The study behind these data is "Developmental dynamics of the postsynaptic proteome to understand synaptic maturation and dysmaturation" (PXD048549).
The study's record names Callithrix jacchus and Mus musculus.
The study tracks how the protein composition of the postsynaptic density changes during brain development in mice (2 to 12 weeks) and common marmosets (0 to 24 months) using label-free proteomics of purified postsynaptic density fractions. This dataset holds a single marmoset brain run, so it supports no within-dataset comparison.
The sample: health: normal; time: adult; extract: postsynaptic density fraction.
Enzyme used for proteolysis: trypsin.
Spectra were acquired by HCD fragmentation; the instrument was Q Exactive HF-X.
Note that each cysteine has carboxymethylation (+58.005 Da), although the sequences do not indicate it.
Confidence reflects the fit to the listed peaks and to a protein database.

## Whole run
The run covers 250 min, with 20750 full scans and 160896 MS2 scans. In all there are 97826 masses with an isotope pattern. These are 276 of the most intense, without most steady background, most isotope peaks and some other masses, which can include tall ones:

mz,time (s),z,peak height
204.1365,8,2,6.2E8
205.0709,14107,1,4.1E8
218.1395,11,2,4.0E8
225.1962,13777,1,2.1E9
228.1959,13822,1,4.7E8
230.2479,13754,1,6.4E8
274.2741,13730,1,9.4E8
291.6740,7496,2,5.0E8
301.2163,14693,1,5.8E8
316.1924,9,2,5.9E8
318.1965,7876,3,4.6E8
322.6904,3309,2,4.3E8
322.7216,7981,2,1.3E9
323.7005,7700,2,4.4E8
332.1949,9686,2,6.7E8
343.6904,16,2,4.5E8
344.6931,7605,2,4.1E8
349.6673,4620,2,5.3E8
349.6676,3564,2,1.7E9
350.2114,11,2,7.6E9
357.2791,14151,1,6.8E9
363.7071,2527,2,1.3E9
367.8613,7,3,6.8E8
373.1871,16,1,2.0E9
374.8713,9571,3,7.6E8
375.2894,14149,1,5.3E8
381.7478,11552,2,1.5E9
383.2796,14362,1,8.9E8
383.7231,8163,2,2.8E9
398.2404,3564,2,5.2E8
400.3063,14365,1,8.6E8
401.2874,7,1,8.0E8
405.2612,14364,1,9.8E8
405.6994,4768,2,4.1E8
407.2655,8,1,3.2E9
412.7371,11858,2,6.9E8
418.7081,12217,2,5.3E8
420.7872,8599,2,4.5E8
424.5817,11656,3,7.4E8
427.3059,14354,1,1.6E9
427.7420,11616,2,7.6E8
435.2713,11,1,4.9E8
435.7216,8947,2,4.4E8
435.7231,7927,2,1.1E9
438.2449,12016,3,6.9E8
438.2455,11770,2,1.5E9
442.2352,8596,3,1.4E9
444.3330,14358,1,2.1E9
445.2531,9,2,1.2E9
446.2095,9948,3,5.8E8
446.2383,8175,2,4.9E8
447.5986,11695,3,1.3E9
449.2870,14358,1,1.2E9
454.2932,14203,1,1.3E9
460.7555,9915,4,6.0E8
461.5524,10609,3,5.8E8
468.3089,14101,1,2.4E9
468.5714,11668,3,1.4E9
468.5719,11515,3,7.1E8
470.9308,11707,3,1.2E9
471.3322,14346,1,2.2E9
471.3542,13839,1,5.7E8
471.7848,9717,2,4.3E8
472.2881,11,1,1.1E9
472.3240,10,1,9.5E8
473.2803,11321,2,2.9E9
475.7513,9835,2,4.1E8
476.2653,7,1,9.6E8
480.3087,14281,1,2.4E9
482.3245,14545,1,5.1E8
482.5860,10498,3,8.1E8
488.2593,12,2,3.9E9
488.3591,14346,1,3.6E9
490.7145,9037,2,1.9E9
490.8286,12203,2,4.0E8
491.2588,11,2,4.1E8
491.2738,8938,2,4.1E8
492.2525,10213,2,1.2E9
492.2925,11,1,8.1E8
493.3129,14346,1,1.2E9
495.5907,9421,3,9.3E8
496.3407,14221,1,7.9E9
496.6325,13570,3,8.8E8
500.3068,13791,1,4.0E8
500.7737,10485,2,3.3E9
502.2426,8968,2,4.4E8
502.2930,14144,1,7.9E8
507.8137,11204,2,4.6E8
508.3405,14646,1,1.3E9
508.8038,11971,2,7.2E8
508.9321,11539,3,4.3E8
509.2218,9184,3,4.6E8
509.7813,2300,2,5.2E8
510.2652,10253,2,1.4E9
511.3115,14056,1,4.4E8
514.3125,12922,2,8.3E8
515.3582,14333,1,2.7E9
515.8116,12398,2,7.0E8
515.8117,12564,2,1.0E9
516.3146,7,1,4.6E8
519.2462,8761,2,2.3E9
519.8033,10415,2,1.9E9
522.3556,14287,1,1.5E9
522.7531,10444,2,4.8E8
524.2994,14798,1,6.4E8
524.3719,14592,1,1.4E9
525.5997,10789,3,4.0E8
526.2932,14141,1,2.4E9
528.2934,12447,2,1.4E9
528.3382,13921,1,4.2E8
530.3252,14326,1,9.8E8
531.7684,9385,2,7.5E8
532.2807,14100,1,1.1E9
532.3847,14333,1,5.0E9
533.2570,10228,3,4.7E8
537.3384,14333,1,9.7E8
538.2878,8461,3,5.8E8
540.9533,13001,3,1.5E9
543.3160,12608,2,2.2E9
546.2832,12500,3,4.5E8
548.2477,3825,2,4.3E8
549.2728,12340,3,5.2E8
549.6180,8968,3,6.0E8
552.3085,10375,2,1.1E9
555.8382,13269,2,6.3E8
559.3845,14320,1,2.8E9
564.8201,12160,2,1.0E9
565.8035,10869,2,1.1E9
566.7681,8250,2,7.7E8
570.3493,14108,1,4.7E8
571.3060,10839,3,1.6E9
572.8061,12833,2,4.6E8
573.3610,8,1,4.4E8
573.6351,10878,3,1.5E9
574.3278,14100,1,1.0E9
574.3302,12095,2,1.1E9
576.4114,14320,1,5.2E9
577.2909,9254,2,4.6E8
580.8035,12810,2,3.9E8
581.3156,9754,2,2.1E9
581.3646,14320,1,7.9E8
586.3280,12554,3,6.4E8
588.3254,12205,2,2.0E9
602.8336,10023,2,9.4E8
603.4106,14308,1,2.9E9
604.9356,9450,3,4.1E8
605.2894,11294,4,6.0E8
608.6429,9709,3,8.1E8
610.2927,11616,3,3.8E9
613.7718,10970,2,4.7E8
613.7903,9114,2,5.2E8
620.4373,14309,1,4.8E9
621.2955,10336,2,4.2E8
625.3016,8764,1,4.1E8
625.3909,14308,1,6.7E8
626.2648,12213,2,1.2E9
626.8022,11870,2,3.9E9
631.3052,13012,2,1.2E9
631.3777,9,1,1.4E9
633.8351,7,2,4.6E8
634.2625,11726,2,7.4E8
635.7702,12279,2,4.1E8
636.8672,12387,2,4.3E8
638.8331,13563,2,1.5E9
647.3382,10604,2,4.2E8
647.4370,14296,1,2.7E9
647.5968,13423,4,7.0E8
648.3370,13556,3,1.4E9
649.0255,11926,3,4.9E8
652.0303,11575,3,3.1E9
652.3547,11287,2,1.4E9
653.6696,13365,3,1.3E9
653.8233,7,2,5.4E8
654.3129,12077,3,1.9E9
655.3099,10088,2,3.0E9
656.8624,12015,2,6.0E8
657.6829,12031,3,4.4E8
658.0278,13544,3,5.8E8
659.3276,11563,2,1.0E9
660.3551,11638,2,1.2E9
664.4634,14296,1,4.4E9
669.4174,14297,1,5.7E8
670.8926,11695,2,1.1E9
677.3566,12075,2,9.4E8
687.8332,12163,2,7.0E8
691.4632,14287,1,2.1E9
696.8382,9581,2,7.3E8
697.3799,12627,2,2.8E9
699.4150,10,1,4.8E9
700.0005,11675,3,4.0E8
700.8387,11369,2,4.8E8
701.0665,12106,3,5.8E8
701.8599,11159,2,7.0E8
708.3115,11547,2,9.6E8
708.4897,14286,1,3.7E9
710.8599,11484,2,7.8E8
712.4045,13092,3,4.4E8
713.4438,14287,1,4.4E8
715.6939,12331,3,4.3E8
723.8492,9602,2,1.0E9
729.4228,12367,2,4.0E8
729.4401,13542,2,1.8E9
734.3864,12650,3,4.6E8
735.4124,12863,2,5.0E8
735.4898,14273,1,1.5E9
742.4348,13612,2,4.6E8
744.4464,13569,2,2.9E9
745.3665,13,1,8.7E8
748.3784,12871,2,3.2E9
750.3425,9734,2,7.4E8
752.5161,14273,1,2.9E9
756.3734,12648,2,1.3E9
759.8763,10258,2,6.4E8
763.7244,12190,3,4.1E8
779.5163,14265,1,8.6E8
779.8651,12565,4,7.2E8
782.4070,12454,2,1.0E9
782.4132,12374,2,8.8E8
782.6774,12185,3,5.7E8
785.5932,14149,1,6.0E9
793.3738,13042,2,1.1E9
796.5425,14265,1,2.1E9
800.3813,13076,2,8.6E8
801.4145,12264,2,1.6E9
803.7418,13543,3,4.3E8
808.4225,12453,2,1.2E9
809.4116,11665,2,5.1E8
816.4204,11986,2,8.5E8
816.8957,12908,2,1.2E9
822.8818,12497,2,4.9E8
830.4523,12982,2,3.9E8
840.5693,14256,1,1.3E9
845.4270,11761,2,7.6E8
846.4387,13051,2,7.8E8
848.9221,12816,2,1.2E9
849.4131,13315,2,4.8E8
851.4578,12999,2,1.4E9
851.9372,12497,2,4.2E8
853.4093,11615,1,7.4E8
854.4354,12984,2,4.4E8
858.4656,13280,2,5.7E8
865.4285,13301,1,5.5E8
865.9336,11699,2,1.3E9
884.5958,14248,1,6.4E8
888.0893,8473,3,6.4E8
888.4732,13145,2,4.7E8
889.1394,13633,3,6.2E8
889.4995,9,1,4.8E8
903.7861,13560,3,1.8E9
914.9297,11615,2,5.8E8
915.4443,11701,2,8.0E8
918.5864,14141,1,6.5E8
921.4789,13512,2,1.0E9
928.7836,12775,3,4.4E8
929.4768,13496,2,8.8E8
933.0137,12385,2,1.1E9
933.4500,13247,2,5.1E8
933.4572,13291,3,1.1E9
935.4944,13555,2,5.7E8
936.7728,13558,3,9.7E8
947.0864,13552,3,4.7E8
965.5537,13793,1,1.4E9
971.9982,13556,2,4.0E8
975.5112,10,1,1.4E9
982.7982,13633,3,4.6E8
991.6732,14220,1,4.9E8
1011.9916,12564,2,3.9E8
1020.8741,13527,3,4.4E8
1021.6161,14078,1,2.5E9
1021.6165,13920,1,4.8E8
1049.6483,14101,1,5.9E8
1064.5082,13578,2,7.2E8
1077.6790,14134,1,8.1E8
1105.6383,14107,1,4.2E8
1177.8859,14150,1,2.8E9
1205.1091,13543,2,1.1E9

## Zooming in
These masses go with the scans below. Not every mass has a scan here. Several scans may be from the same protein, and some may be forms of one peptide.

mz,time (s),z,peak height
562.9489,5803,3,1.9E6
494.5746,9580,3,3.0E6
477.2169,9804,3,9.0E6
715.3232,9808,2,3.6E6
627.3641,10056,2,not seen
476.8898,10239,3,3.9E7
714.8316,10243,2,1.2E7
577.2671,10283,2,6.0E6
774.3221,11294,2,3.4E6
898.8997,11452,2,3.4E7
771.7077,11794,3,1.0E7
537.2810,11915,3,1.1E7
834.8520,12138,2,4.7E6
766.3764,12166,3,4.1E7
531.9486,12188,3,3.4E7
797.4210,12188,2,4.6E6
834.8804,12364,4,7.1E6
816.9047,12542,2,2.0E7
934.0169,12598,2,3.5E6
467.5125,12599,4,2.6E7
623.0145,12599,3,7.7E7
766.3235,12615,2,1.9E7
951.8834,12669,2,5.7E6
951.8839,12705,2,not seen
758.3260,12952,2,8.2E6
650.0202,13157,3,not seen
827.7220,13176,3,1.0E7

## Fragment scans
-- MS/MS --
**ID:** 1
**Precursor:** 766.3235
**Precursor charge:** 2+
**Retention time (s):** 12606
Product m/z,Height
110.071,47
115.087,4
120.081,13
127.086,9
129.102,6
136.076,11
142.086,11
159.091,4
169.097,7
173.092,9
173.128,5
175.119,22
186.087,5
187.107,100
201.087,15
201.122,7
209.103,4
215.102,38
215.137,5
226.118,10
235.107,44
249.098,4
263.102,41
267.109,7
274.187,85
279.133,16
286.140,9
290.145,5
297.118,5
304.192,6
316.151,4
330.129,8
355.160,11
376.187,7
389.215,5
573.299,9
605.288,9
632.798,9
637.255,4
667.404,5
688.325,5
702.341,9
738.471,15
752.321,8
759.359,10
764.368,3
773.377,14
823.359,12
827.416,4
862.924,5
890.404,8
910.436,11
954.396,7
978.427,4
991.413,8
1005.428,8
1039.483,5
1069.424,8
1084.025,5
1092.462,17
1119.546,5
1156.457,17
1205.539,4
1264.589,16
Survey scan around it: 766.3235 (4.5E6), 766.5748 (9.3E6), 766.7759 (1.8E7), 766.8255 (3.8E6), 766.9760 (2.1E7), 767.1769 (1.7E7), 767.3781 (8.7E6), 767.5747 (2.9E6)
What each peak is: 175.12 is y1 +R; 290.15 is y2 +D; 389.22 is y3 +V; 605.29 is y5 +SE; 752.32 is y6 +M[Oxidation]; 823.36 is y7 +A; 954.40 is y8 +M; 1069.42 is y9 +D; 1156.46 is y10 +S; 263.10 is b2 +DF; 376.19 is b3 +L; 688.33 is y6-CH4SO; 759.36 is y7-CH4SO; 890.40 is y8-CH4SO; 1005.43 is y9-CH4SO; 1092.46 is y10-CH4SO; 1205.54 is y11-CH4SO; 235.11 is a2; 316.15 is int LSD; 120.08 is imm. F
Plausible peptides:
* DFLSDMAM[Oxidation]SEVDR (prob. 99%)

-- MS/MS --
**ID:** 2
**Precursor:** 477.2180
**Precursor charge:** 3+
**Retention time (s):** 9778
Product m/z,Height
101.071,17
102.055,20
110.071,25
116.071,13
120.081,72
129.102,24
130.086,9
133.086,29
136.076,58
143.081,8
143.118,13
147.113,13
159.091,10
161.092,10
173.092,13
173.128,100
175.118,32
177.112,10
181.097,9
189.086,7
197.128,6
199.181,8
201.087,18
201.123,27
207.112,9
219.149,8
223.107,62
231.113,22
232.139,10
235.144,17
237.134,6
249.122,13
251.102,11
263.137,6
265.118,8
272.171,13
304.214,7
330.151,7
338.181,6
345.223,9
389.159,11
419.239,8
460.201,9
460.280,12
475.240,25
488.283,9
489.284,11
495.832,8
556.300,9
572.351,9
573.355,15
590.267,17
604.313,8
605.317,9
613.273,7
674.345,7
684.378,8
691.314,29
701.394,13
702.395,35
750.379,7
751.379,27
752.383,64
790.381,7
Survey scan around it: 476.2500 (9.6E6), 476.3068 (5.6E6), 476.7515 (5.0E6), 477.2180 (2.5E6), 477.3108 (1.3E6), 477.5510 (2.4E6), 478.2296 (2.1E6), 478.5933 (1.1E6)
What each peak is: 175.12 is y1 +R; 338.18 is y2 +Y; 475.24 is y3 +H; 590.27 is y4 +N[Deamidated]; 691.31 is y5 +T; 790.38 is y6 +V; 102.06 is a1; 249.12 is a2; 110.07 is imm. H; 120.08 is imm. F; 136.08 is imm. Y
Plausible peptides:
* EFAEYVTN[Deamidated]HYR (prob. 90%)

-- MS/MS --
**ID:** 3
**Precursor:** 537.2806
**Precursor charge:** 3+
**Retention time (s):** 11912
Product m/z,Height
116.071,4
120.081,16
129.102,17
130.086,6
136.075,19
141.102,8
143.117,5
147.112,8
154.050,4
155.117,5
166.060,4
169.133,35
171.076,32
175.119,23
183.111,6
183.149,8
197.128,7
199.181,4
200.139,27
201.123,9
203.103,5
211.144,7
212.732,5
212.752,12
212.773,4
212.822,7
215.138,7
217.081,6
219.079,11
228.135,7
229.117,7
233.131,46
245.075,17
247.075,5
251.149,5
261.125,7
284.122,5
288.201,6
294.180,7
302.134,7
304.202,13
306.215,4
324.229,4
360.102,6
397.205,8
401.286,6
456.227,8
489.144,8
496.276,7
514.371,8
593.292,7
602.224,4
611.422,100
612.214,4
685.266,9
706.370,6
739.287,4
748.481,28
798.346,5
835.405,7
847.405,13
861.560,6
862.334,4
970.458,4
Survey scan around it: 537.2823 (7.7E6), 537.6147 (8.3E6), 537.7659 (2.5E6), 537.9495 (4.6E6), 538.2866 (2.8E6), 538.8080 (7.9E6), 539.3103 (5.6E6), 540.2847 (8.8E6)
What each peak is: 175.12 is y1 +R; 288.20 is y2 +I; 401.29 is y3 +L; 514.37 is y4 +L; 611.42 is y5 +P; 306.22 is y5++; 748.48 is y6 +H; 861.56 is y7 +I; 261.13 is b2 +M[Oxidation]L; 862.33 is b7; 197.13 is b2-CH4SO; 685.27 is b6-CH4SO; 798.35 is b7-CH4SO; 233.13 is a2; 324.23 is int PLL; 360.10 is int DED; 489.14 is int DEDE
Plausible peptides:
* M[Oxidation]LDEDEIHPLLIR (prob. 99%)

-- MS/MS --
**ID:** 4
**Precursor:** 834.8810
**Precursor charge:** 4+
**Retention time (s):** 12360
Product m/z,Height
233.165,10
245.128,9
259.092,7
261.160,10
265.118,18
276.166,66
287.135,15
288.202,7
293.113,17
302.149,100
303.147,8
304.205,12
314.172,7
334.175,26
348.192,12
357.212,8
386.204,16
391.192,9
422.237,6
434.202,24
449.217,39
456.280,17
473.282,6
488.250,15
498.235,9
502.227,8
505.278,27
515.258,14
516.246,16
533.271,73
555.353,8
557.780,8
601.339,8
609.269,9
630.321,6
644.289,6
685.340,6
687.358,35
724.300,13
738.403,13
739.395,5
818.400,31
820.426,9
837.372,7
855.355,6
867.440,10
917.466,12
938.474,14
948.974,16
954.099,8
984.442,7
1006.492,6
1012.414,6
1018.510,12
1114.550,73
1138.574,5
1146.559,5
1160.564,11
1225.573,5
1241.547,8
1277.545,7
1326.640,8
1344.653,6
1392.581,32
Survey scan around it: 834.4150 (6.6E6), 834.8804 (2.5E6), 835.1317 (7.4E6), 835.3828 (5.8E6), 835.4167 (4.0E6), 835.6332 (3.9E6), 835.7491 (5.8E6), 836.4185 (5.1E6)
What each peak is: 288.20 is y2 +LR; 473.28 is y4 +AN; 601.34 is y5 +Q; 738.40 is y6 +H; 867.44 is y7 +E; 938.47 is y8 +A; 1138.57 is y10 +SL; 948.97 is y17++; 1006.49 is y18++ +D; 954.10 is y25+++; 348.19 is b3 +ALY; 1012.41 is b17-NH3++
Plausible peptides:
* ALYESEENCEVDPIKCTASSLAEHQANLR (prob. 90%)
Likely interfering peptide: FIIGESQAGEQPTQTVMPGQVMR [z=3] - 261.16 is b2; 687.36 is y6; 818.40 is y7; 917.47 is y8; 1018.51 is y9

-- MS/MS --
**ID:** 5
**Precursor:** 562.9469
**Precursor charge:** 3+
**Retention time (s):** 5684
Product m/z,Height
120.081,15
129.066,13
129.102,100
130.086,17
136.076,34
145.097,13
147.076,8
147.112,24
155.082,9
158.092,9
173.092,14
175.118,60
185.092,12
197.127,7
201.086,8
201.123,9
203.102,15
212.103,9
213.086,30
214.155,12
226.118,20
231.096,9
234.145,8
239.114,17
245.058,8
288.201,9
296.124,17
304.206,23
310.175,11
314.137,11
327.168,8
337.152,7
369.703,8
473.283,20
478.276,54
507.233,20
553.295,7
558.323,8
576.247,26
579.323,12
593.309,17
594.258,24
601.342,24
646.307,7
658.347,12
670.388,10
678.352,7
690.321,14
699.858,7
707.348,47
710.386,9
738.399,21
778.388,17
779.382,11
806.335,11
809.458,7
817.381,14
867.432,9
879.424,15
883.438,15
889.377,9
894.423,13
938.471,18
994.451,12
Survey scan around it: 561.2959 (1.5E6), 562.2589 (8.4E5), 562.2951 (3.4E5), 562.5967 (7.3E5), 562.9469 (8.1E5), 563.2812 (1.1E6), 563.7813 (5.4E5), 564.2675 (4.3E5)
Relative to scan 4, the neutral mass is about 1649.68 Da lighter. Shared peaks include scan 4's y2, y4, y5, y6, y7 and y8.
What each peak is: 175.12 is y1 +R; 288.20 is y2 +L; 473.28 is y4 +AN; 601.34 is y5 +Q; 738.40 is y6 +H; 369.70 is y6++; 867.43 is y7 +E; 938.47 is y8 +A; 158.09 is y1-NH3
Plausible peptides:
* KCTASSLAEHQANLR (prob. 99%)

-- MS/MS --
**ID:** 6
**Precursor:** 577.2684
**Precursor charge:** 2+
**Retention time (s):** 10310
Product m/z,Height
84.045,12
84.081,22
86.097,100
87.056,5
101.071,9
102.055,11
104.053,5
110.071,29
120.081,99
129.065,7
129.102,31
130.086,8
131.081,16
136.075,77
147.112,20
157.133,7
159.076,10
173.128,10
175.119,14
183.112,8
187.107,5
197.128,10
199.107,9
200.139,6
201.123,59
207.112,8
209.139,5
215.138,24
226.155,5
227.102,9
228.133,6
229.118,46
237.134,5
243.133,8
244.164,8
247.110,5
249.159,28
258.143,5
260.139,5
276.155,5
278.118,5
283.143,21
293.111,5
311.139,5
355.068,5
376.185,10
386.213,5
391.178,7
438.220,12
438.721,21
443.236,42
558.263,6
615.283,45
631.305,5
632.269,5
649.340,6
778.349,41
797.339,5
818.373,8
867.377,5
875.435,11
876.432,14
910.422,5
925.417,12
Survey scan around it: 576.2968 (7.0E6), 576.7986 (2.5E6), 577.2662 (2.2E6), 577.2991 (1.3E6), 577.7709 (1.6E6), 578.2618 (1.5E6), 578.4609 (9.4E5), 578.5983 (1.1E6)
What each peak is: 175.12 is y1 +R; 386.21 is y4 +PGG; 443.24 is y5 +G; 558.26 is y6 +D; 615.28 is y7 +G; 778.35 is y8 +Y; 925.42 is y9 +F; 229.12 is b2 +DL; 376.19 is b3 +F; 201.12 is a2; 283.14 is int FY-CO; 311.14 is int FY; 86.10 is imm. L/I; 120.08 is imm. F; 136.08 is imm. Y
Plausible peptides:
* DLFYGDGPGGR (prob. 99%)

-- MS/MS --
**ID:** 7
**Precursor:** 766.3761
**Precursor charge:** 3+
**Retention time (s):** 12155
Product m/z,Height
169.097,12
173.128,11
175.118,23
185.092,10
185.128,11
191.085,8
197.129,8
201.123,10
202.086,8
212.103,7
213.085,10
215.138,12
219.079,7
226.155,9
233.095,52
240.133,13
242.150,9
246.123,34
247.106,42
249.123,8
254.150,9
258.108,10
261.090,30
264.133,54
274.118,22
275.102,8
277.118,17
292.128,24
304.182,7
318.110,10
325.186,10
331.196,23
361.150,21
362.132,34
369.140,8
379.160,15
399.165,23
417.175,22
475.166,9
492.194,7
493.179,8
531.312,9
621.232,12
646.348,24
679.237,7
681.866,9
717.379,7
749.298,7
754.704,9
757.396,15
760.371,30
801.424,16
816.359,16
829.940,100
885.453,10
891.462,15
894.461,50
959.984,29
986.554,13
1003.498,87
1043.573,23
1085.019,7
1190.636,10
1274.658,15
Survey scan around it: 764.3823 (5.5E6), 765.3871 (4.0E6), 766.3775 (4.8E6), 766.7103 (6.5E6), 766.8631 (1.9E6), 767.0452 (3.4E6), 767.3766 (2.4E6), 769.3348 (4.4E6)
What each peak is: 175.12 is y1 +R; 891.46 is y8; 646.35 is y11++ +PFR; 681.87 is y12++ +A; 717.38 is y13++ +A; 801.42 is y15++ +AP; 829.94 is y16++ +G; 894.46 is y17++ +E; 959.98 is y18++ +M; 1003.50 is y19++ +S; 1085.02 is y20++ +Y; 292.13 is b2 +QY; 379.16 is b3 +S; 1274.66 is y11-NH3; 757.40 is y14-NH3++; 885.45 is y17-H2O++; 274.12 is b2-H2O; 275.10 is b2-NH3; 361.15 is b3-H2O; 362.13 is b3-NH3; 492.19 is b4-H2O; 493.18 is b4-NH3; 621.23 is b5-H2O; 679.24 is b6-NH3; 264.13 is a2; 760.37 is p-H2O+++; 169.10 is int AP; 173.13 is int LS-CO; 185.09 is int PS; 191.09 is int SM-CO; 201.12 is int LS; 219.08 is int SM; 233.10 is int ME-CO; 240.13 is int APA; 258.11 is int EGA; 261.09 is int ME; 318.11 is int MEG
Plausible peptides:
* QYSMEGAPAAPFRPSQGFLSR (prob. 99%)

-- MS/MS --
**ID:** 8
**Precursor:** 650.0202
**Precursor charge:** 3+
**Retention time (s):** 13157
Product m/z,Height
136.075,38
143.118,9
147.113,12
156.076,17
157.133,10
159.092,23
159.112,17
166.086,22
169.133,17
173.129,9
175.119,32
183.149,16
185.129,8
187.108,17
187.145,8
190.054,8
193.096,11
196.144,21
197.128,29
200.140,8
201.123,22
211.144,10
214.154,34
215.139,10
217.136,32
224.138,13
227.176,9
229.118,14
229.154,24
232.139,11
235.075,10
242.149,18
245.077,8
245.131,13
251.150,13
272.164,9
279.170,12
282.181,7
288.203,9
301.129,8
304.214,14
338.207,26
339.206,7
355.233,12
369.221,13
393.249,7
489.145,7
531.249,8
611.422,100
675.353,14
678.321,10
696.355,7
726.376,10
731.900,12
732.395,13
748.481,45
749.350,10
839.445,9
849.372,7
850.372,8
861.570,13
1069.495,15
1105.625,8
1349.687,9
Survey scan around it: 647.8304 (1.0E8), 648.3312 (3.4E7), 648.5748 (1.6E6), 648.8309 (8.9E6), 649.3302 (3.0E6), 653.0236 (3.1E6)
Relative to scan 3, this peptide measures about 338.22 Da heavier. Recurring here: that scan's y1, y2, y5, y6 and y7.
What each peak is: 175.12 is y1 +R; 288.20 is y2 +I; 611.42 is y5 +PLL; 748.48 is y6 +H; 861.57 is y7 +I; 1105.63 is y9 +DE; 1349.69 is y11 +DE; 675.35 is y11++; 731.90 is y12++ +L; 242.15 is b2 +QL; 355.23 is b3 +L; 224.14 is b2-H2O; 338.21 is b3-NH3; 1069.50 is b9-H2O; 214.15 is a2; 489.15 is int DEDE; 732.40 is y12++ 13C
Plausible peptides:
* QLLMLDEDEIHPLLIR (prob. 99%)

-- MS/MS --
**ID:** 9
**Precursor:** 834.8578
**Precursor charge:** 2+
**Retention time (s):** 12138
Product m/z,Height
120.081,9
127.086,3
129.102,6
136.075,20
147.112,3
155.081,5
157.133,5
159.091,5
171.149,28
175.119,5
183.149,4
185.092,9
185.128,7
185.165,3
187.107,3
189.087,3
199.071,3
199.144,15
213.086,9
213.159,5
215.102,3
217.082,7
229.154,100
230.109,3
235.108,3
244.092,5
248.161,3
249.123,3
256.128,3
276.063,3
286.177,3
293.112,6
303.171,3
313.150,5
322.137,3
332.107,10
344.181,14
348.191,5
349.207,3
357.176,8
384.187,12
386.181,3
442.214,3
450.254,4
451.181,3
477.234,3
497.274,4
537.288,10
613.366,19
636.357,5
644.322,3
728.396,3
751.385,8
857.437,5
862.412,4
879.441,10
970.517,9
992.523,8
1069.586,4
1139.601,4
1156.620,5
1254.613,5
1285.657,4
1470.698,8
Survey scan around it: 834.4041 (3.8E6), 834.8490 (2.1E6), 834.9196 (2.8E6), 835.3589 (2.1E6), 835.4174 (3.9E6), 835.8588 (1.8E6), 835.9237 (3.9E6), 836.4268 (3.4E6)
What each peak is: 229.15 is y2 +PI; 344.18 is y3 +D; 185.13 is b2 +AL; 348.19 is b3 +Y; 477.23 is b4 +E; 157.13 is a2; 136.08 is imm. Y
Plausible peptides:
* ALYESEENCEVDPI (prob. 60%)

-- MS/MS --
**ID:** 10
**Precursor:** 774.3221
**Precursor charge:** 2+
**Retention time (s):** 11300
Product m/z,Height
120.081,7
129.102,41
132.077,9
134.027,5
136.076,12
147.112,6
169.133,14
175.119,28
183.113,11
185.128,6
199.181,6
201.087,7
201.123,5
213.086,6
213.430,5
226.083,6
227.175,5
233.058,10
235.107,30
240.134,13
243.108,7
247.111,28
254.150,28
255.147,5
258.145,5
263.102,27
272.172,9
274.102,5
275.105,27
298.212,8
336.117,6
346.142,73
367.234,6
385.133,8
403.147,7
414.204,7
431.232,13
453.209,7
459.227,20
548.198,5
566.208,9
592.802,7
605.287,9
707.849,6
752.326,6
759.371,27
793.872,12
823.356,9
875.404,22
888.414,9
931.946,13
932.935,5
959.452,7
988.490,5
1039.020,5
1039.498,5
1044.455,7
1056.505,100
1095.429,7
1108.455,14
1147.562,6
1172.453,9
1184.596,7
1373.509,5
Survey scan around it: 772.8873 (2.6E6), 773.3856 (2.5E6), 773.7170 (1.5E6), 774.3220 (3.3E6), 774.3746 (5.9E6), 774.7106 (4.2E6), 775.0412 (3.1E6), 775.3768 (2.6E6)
Compared with scan 1, this peptide measures about 16.00 Da heavier. Recurring here: scan 1's b2, y1, y5, y6 and y7. Moved by the same mass: scan 1's y10 to 1172.45.
What each peak is: 175.12 is y1 +R; 605.29 is y5; 752.33 is y6 +M[Oxidation]; 823.36 is y7 +A; 1172.45 is y10 +SDM[Oxidation]; 263.10 is b2 +DF; 1373.51 is b12; 1108.46 is y10-CH4SO; 1095.43 is b10-CH4SO; 235.11 is a2; 120.08 is imm. F
Plausible peptides:
* DFLSDM[Oxidation]AM[Oxidation]SEVDR (prob. 99%)
Likely interfering peptide: LCALLYGDTEKPAEGGGSQTPR [z=3] - 272.17 is y2; 275.11 is b2; 346.14 is b3; 459.23 is b4; 759.37 is y8; 888.41 is y9; 959.45 is y10; 1056.51 is y11; 1184.60 is y12

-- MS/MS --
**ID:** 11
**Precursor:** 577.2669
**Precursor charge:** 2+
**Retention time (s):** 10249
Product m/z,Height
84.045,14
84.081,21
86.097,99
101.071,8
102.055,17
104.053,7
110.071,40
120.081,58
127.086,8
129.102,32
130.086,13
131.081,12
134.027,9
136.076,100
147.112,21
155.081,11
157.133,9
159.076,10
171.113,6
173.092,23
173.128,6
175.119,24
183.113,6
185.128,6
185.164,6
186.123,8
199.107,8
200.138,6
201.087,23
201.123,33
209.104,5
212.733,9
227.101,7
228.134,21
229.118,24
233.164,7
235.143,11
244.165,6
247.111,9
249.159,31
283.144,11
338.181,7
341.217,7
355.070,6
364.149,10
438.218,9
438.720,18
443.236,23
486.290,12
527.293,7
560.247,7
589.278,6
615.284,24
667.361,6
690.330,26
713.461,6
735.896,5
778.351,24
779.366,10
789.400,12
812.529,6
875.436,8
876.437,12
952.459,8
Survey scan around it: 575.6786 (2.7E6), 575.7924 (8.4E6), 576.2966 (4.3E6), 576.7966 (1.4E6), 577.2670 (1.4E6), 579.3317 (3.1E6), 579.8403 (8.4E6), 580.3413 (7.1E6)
The same precursor as scan 6. Shared peaks include scan 6's b2, y1, y5, y7 and y8.
What each peak is: 175.12 is y1 +R; 443.24 is y5; 615.28 is y7 +GD; 778.35 is y8 +Y; 229.12 is b2 +DL; 201.12 is a2; 86.10 is imm. L/I; 120.08 is imm. F; 136.08 is imm. Y
Plausible peptides:
* DLFYGDGPGGR (prob. 99%)

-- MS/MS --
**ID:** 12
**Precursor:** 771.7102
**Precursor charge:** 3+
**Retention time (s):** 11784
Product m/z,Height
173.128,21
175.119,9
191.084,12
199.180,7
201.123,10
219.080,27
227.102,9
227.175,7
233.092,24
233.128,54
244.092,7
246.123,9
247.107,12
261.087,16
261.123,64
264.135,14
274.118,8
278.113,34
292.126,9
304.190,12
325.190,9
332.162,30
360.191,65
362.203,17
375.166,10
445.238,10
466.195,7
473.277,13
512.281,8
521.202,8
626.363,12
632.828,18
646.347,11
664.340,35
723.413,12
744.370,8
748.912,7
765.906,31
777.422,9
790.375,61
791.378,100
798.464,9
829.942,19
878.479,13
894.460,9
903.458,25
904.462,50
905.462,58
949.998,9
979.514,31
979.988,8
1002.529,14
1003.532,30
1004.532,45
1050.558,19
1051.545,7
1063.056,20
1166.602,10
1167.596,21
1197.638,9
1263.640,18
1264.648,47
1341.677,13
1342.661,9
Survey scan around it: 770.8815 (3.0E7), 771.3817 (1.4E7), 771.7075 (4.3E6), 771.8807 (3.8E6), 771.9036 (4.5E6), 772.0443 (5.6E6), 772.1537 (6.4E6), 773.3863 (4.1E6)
Against scan 7, the neutral mass is about 16.00 Da heavier. Recurring here: scan 7's b2, y1, y11++, y16++ and y17++.
What each peak is: 175.12 is y1 +R; 646.35 is y11++; 765.91 is y14++ +PAA; 829.94 is y16++ +GA; 894.46 is y17++ +E; 292.13 is b2 +QY; 274.12 is b2-H2O; 264.14 is a2
Plausible peptides:
* QYSM[Oxidation]EGAPAAPFRPSQGFLSR (prob. 90%)
Likely interfering peptide: YNPYVLPVQCTGK [z=2] - 278.11 is b2; 375.17 is b3; 466.20 is y4; 790.38 is y7; 903.46 is y8; 1002.53 is y9

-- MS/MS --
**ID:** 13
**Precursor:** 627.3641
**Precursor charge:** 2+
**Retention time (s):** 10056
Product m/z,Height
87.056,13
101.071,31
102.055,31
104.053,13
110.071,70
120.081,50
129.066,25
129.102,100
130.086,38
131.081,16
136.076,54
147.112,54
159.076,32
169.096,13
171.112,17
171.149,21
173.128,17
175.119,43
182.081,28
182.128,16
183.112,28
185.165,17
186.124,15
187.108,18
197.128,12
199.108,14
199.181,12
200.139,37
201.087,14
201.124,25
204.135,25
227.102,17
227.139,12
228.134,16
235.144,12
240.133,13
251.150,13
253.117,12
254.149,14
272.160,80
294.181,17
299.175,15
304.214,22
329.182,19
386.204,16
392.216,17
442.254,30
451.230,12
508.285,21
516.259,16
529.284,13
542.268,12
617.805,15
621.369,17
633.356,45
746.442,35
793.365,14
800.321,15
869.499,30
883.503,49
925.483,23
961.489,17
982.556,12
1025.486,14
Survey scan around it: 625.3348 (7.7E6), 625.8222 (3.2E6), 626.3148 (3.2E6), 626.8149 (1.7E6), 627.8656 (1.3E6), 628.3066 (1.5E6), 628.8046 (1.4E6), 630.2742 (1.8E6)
What each peak is: 147.11 is y1 +K; 204.14 is y2 +G; 392.22 is y4 +ST; 633.36 is y6 +LQ; 746.44 is y7 +I; 883.50 is y8 +H; 442.25 is y8++; 982.56 is y9 +V; 159.08 is b2 +SA; 272.16 is b3 +L; 508.29 is b5 +VH; 621.37 is b6 +I; 129.10 is y1-H2O; 130.09 is y1-NH3; 186.12 is y2-H2O; 187.11 is y2-NH3; 254.15 is b3-H2O; 131.08 is a2; 329.18 is int LQS; 101.07 is imm. Q; 110.07 is imm. H
Plausible peptides:
* SALVHILQSTGK (prob. 99%)

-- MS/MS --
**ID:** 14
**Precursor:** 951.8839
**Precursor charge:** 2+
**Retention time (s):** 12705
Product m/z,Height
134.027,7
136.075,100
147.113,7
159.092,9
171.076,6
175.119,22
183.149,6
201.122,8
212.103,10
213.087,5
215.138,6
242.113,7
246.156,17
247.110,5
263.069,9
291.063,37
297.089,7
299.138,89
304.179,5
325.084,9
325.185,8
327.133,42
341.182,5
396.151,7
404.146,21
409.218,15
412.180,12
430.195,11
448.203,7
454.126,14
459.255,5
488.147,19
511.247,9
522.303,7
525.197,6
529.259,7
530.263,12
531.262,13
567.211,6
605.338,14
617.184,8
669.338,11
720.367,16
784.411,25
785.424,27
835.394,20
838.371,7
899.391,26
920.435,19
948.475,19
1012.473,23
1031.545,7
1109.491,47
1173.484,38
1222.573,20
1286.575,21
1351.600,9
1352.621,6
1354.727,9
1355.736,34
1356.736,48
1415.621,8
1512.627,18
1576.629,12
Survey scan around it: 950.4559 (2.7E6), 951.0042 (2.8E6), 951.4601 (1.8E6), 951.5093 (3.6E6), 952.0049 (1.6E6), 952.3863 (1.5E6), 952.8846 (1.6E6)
What each peak is: 175.12 is y1 +R; 246.16 is y2 +A; 409.22 is y3 +Y; 522.30 is y4 +L; 669.34 is y5 +M[Oxidation]; 899.39 is y7 +DD; 1012.47 is y8 +L; 1173.48 is y9 +C; 1286.58 is y10 +L; 1415.62 is y11 +E; 1576.63 is y12 +C; 327.13 is b2 +YY; 488.15 is b3 +C; 617.18 is b4 +E; 605.34 is y5-CH4SO; 720.37 is y6-CH4SO; 835.39 is y7-CH4SO; 948.48 is y8-CH4SO; 1109.49 is y9-CH4SO; 1222.57 is y10-CH4SO; 1512.63 is y12-CH4SO; 299.14 is a2; 263.07 is int DM[Oxidation]; 291.06 is int CE; 297.09 is int YC-CO; 325.08 is int YC; 404.15 is int CEL; 454.13 is int YCE; 567.21 is int YCEL; 136.08 is imm. Y
Plausible peptides:
* YYCELCLDDM[Oxidation]LYAR (prob. 99%)

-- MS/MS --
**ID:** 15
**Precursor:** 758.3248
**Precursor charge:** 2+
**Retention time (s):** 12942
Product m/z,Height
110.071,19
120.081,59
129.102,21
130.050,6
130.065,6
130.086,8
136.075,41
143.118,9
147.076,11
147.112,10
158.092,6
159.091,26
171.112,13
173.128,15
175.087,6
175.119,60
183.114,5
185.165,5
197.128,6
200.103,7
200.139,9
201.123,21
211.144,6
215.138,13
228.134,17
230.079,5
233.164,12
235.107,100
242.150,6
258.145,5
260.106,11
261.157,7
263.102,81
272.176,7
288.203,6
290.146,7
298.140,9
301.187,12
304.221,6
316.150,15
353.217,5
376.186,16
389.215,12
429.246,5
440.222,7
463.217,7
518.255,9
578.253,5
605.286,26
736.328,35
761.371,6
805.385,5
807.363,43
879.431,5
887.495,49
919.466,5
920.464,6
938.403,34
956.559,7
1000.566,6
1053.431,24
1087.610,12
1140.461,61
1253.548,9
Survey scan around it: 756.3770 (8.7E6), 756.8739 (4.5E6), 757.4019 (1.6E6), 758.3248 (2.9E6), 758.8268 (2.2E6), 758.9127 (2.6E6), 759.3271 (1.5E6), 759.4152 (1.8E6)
Relative to scan 1, this peptide measures about 16.00 Da lighter. Shared peaks include scan 1's b2, b3, y1, y2, y3 and y5. Moved by the same mass: scan 1's y6 to 736.33, y7 to 807.36, y8 to 938.40, y9 to 1053.43, y10 to 1140.46.
What each peak is: 175.12 is y1 +R; 290.15 is y2 +D; 389.22 is y3 +V; 518.26 is y4 +E; 605.29 is y5 +S; 736.33 is y6 +M; 807.36 is y7 +A; 938.40 is y8 +M; 1053.43 is y9 +D; 1140.46 is y10 +S; 1253.55 is y11 +L; 263.10 is b2 +DF; 376.19 is b3 +L; 463.22 is b4 +S; 158.09 is y1-NH3; 235.11 is a2; 173.13 is int LS-CO; 183.11 is int LS-H2O; 201.12 is int LS; 233.16 is int FL-CO; 261.16 is int FL; 298.14 is int LSD-H2O; 316.15 is int LSD; 120.08 is imm. F
Plausible peptides:
* DFLSDMAMSEVDR (prob. 99%)
Likely interfering peptide: GLMQSLPTFIQGPK [z=2] - 147.11 is y1; 171.11 is b2; 301.19 is y3; 429.25 is y4; 887.50 is y8; 1087.61 is y10

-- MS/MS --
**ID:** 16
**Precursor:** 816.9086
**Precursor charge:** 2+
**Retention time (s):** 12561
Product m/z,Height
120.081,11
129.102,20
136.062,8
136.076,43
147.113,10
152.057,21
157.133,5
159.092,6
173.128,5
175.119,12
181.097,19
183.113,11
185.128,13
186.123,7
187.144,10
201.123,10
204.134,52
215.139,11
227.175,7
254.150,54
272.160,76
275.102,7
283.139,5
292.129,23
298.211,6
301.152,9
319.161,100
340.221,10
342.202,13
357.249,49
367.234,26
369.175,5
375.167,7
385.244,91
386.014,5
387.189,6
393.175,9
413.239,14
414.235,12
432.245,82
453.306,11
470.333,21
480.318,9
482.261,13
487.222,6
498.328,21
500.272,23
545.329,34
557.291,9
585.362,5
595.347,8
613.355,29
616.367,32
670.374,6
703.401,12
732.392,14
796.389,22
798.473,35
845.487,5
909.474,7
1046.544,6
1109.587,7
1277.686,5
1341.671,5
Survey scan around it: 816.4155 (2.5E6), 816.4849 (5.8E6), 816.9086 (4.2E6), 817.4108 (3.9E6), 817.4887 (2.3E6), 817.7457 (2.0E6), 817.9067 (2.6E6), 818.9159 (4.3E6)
What each peak is: 147.11 is y1 +K; 796.39 is y6; 909.47 is y7 +L; 1109.59 is y9 +SI; 1341.67 is y11 +TM; 292.13 is b2 +YQ; 393.18 is b3 +T; 129.10 is y1-H2O; 732.39 is y6-CH4SO; 1277.69 is y11-CH4SO; 275.10 is b2-NH3; 375.17 is b3-H2O; 136.08 is imm. Y
Plausible peptides:
* YQTMSILPM[Oxidation]ELYK (prob. 90%)

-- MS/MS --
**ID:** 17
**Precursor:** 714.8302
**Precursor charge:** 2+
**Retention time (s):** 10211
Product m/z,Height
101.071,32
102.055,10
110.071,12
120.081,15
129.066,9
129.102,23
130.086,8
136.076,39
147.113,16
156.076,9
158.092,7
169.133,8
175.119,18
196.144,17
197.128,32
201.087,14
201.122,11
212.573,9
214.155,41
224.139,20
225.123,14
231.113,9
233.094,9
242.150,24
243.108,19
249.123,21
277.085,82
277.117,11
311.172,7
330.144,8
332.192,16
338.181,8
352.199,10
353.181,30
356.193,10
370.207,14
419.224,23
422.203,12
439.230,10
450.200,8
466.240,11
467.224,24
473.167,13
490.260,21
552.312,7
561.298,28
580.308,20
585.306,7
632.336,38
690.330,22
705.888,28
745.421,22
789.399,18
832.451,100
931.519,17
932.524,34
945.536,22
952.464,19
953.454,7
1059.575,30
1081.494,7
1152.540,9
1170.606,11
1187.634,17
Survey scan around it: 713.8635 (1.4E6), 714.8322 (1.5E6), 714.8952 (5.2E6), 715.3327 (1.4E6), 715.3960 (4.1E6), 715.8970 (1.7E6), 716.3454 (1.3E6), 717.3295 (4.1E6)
Against scan 2, this peptide measures about 0.99 Da lighter. Recurring here: that scan's y1 and y2. Shifted by that mass: scan 2's y5 to 690.33, y6 to 789.40.
What each peak is: 175.12 is y1 +R; 338.18 is y2 +Y; 690.33 is y5 +TNH; 789.40 is y6 +V; 952.46 is y7 +Y; 1081.49 is y8 +E; 1152.54 is y9 +A; 277.12 is b2 +EF; 158.09 is y1-NH3; 330.14 is b3-H2O; 102.06 is a1; 249.12 is a2; 110.07 is imm. H; 120.08 is imm. F; 136.08 is imm. Y
Plausible peptides:
* EFAEYVTNHYR (prob. 99%)
Likely interfering peptide: QLQNISLAAASGGAK [z=2] - 147.11 is y1; 242.15 is b2; 332.19 is y4; 370.21 is b3; 419.22 is y5; 490.26 is y6; 561.30 is y7; 632.34 is y8; 745.42 is y9; 832.45 is y10; 945.54 is y11; 1059.58 is y12; 1187.63 is y13

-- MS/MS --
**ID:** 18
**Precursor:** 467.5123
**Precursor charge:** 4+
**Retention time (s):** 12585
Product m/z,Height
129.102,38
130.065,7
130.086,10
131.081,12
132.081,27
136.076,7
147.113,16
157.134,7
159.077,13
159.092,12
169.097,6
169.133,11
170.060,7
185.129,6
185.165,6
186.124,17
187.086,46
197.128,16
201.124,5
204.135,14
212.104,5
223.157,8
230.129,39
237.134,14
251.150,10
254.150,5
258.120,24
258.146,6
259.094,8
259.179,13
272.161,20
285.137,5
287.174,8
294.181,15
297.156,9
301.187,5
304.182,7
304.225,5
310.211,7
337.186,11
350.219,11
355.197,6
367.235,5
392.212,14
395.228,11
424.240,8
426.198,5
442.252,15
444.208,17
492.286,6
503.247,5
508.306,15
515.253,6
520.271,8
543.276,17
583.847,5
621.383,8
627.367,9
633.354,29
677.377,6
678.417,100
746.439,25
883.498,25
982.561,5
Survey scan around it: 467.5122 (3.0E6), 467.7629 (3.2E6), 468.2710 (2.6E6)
Relative to scan 13, the neutral mass is about 613.31 Da heavier. The peaks in common include that scan's y1, y2, y4, y6, y7, y8, y8++ and y9.
What each peak is: 147.11 is y1 +K; 204.14 is y2 +G; 392.21 is y4 +ST; 520.27 is y5 +Q; 633.35 is y6 +L; 746.44 is y7 +I; 883.50 is y8 +H; 442.25 is y8++; 982.56 is y9 +V; 583.85 is y11++ +AL; 627.37 is y12++ +S; 186.12 is b2 +GK; 444.21 is b4 +EE; 543.28 is b5 +V; 129.10 is y1-H2O; 130.09 is y1-NH3; 503.25 is y5-NH3; 169.10 is b2-NH3; 297.16 is b3-H2O; 426.20 is b4-H2O; 287.17 is a3; 254.15 is int SAL-H2O; 258.15 is int VAS; 272.16 is int SAL; 350.22 is int LVH
Plausible peptides:
* GKEEVASALVHILQSTGK (prob. 99%)

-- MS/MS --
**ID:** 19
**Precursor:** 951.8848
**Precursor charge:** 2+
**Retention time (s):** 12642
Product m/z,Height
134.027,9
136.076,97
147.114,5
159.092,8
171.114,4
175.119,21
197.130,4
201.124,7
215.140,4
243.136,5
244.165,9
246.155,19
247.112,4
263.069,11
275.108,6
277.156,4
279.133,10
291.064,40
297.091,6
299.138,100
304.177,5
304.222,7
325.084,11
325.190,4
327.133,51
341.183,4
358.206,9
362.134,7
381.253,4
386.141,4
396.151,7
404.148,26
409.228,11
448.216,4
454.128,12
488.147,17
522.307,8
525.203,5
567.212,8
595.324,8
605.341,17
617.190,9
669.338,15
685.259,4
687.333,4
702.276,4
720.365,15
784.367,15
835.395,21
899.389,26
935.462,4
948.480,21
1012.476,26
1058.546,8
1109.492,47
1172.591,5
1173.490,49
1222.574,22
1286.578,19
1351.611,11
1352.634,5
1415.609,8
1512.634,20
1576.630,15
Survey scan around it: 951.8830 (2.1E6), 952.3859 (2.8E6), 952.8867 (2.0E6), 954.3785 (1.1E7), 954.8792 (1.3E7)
Same precursor as scan 14. The peaks in common include scan 14's y4, y5, y7, y8, y9, y10, y11 and y12.
What each peak is: 175.12 is y1 +R; 246.16 is y2 +A; 522.31 is y4 +LY; 669.34 is y5 +M[Oxidation]; 784.37 is y6 +D; 899.39 is y7 +D; 1012.48 is y8 +L; 1173.49 is y9 +C; 1286.58 is y10 +L; 1415.61 is y11 +E; 1576.63 is y12 +C; 327.13 is b2 +YY; 488.15 is b3 +C; 617.19 is b4 +E; 605.34 is y5-CH4SO; 720.37 is y6-CH4SO; 835.40 is y7-CH4SO; 948.48 is y8-CH4SO; 1109.49 is y9-CH4SO; 1222.57 is y10-CH4SO; 1351.61 is y11-CH4SO; 1512.63 is y12-CH4SO; 299.14 is a2; 215.14 is int EL-CO; 243.14 is int EL; 247.11 is int LC-CO; 263.07 is int DM[Oxidation]; 275.11 is int LC; 277.16 is int LY; 291.06 is int CE; 297.09 is int YC-CO; 325.08 is int YC; 404.15 is int CEL; 454.13 is int YCE; 567.21 is int YCEL; 136.08 is imm. Y
Plausible peptides:
* YYCELCLDDM[Oxidation]LYAR (prob. 99%)

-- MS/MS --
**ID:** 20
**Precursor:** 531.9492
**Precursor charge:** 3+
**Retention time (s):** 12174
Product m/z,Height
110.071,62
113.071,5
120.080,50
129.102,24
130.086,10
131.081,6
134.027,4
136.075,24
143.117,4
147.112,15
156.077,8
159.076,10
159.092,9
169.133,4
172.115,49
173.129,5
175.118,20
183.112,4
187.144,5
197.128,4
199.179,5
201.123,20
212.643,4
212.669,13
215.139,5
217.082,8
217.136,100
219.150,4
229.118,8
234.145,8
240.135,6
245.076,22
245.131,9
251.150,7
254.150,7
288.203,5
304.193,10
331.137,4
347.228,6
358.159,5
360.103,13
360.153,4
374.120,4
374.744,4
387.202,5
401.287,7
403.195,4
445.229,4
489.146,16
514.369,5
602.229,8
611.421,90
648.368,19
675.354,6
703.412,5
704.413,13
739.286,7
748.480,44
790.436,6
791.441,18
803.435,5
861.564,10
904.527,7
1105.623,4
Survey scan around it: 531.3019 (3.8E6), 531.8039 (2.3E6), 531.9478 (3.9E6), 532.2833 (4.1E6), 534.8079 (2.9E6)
Against scan 3, the neutral mass is about 15.99 Da lighter. Recurring here: that scan's y1, y2, y3, y4, y5, y6 and y7. Moved by the same mass: that scan's b2 to 245.13.
What each peak is: 175.12 is y1 +R; 288.20 is y2 +I; 401.29 is y3 +L; 514.37 is y4 +L; 611.42 is y5 +P; 748.48 is y6 +H; 374.74 is y6++; 861.56 is y7 +I; 1105.62 is y9 +DE; 675.35 is y11++ +DE; 245.13 is b2 +ML; 360.15 is b3 +D; 217.14 is a2; 201.12 is int LD-CO; 217.08 is int DE-CO; 229.12 is int LD; 245.08 is int DE; 251.15 is int IH; 358.16 is int LDE; 360.10 is int DED; 374.12 is int EDE; 489.15 is int DEDE; 110.07 is imm. H
Plausible peptides:
* MLDEDEIHPLLIR (prob. 99%)

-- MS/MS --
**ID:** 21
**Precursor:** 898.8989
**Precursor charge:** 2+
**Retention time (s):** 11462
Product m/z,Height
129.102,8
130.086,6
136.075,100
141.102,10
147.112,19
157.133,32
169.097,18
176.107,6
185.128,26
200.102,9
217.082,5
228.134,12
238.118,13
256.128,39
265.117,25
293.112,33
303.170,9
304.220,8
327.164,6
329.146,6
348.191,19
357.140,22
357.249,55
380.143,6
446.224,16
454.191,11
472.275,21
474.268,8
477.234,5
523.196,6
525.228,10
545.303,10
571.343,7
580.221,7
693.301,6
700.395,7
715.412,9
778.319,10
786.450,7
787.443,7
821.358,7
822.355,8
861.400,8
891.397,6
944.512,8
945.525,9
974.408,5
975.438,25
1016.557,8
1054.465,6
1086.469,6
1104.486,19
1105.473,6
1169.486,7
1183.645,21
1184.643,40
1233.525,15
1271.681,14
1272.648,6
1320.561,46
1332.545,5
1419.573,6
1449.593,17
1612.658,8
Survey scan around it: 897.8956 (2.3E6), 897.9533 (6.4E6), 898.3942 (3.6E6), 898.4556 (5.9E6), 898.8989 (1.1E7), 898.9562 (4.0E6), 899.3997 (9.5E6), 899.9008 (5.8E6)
What each peak is: 147.11 is y1 +K; 357.25 is y3 +PI; 472.28 is y4 +D; 571.34 is y5 +V; 861.40 is y7 +CE; 975.44 is y8 +N; 1104.49 is y9 +E; 1233.53 is y10 +E; 1320.56 is y11 +S; 1449.59 is y12 +E; 1612.66 is y13 +Y; 185.13 is b2 +AL; 348.19 is b3 +Y; 477.23 is b4 +E; 693.30 is b6 +SE; 822.36 is b7 +E; 129.10 is y1-H2O; 130.09 is y1-NH3; 1086.47 is y9-H2O; 157.13 is a2; 217.08 is int ES; 265.12 is int YE-CO; 293.11 is int YE; 380.14 is int YES; 136.08 is imm. Y
Plausible peptides:
* ALYESEENCEVDPIK (prob. 99%)

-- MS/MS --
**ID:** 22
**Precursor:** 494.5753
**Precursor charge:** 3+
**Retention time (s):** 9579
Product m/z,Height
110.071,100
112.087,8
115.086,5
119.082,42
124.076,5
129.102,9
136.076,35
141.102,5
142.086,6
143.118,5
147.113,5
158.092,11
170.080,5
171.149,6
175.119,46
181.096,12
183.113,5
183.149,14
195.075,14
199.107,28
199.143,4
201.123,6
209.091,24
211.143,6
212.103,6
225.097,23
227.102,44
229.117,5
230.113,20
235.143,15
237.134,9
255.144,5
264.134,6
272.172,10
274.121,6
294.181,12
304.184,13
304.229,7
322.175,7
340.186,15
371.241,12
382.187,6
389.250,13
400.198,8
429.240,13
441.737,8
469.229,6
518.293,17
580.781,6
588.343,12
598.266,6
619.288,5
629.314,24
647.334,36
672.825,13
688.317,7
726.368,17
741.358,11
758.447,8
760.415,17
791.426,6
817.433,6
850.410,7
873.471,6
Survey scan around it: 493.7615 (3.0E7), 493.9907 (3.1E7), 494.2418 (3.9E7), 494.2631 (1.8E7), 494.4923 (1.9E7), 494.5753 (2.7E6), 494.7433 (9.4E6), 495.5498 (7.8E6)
What each peak is: 175.12 is y1 +R; 272.17 is y2 +P; 629.31 is y5 +GWN; 726.37 is y6 +P; 441.74 is y7++ +R; 580.78 is y9++ +YD; 672.83 is y11++ +SP; 225.10 is b2 +HS; 158.09 is y1-NH3; 255.14 is y2-NH3; 741.36 is p++; 110.07 is imm. H; 112.09 is imm. R-NH3; 136.08 is imm. Y
Plausible peptides:
* HSPYDRPGWNPR (prob. 99%)

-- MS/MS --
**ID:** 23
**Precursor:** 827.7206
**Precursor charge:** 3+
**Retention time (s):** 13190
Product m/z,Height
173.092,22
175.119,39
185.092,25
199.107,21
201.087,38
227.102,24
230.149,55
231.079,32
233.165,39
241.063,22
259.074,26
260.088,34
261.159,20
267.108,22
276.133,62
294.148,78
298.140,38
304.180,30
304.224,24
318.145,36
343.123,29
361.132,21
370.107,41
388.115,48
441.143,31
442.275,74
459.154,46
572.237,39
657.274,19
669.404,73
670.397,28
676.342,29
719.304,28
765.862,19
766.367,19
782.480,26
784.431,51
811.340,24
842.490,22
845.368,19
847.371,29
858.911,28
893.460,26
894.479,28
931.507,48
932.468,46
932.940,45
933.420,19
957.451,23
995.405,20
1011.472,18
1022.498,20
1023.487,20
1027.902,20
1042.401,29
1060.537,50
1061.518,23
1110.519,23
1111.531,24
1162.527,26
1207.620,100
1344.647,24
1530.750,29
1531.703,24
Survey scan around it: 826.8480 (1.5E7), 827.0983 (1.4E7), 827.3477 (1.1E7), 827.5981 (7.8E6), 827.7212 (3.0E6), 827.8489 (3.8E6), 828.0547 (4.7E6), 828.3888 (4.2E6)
What each peak is: 175.12 is y1 +R; 442.28 is y4 +PAV; 669.40 is y6 +NL; 784.43 is y7 +N[Deamidated]; 931.51 is y8 +F; 1060.54 is y9 +E; 1207.62 is y10 +F; 1344.65 is y11 +H; 1530.75 is y13 +GE; 765.86 is y13++; 858.91 is y14++ +W; 1023.49 is y17-H2O++; 933.42 is b9-H2O; 260.09 is int SGD; 766.37 is y13++ 13C
Plausible peptides:
* SASGDTVFWGEHFEFN[Deamidated]NLPAVR (prob. 85%)

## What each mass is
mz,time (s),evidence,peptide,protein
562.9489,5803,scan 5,KCTASSLAEHQANLR,SYNGAP1
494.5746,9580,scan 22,HSPYDRPGWNPR,SYNGAP1
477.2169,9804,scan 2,EFAEYVTN[Deamidated]HYR,SYNGAP1
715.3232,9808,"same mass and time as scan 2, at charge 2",EFAEYVTN[Deamidated]HYR,SYNGAP1
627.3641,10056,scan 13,SALVHILQSTGK,SYNGAP1 (or a close relative)
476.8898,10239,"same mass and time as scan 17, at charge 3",EFAEYVTNHYR,SYNGAP1
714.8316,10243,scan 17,EFAEYVTNHYR,SYNGAP1
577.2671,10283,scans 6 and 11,DLFYGDGPGGR,a variant or close relative of SYNGAP1
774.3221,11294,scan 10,DFLSDM[Oxidation]AM[Oxidation]SEVDR,SYNGAP1
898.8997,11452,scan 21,ALYESEENCEVDPIK,SYNGAP1
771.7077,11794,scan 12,QYSM[Oxidation]EGAPAAPFRPSQGFLSR,SYNGAP1
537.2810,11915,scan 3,M[Oxidation]LDEDEIHPLLIR,SYNGAP1
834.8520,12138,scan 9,ALYESEENCEVDPI (uncertain),"SYNGAP1, if the peptide is right"
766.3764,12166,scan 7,QYSMEGAPAAPFRPSQGFLSR,SYNGAP1
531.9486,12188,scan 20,MLDEDEIHPLLIR,SYNGAP1
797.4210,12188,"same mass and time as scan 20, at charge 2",MLDEDEIHPLLIR,SYNGAP1
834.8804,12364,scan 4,ALYESEENCEVDPIKCTASSLAEHQANLR,SYNGAP1
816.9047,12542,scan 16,YQTMSILPM[Oxidation]ELYK,SYNGAP1
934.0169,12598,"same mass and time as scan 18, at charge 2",GKEEVASALVHILQSTGK,SYNGAP1
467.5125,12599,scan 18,GKEEVASALVHILQSTGK,SYNGAP1
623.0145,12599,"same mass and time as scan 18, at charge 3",GKEEVASALVHILQSTGK,SYNGAP1
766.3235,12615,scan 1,DFLSDMAM[Oxidation]SEVDR,SYNGAP1
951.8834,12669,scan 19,YYCELCLDDM[Oxidation]LYAR,SYNGAP1
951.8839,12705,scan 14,YYCELCLDDM[Oxidation]LYAR,SYNGAP1
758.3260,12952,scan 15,DFLSDMAMSEVDR,SYNGAP1
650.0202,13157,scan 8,QLLMLDEDEIHPLLIR,SYNGAP1
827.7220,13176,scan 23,SASGDTVFWGEHFEFN[Deamidated]NLPAVR,SYNGAP1

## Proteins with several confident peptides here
- Scans 1, 2, 3, 4, 5, 6, 7, 8, 10, 11, 12, 13, 14, 15, 16, 17, 18, 19, 20, 21, 22 and 23: 15 peptides of Synaptic Ras GTPase activating protein 1 (SYNGAP1, F7INP7) or of its close relatives. Scan 9 may belong here too.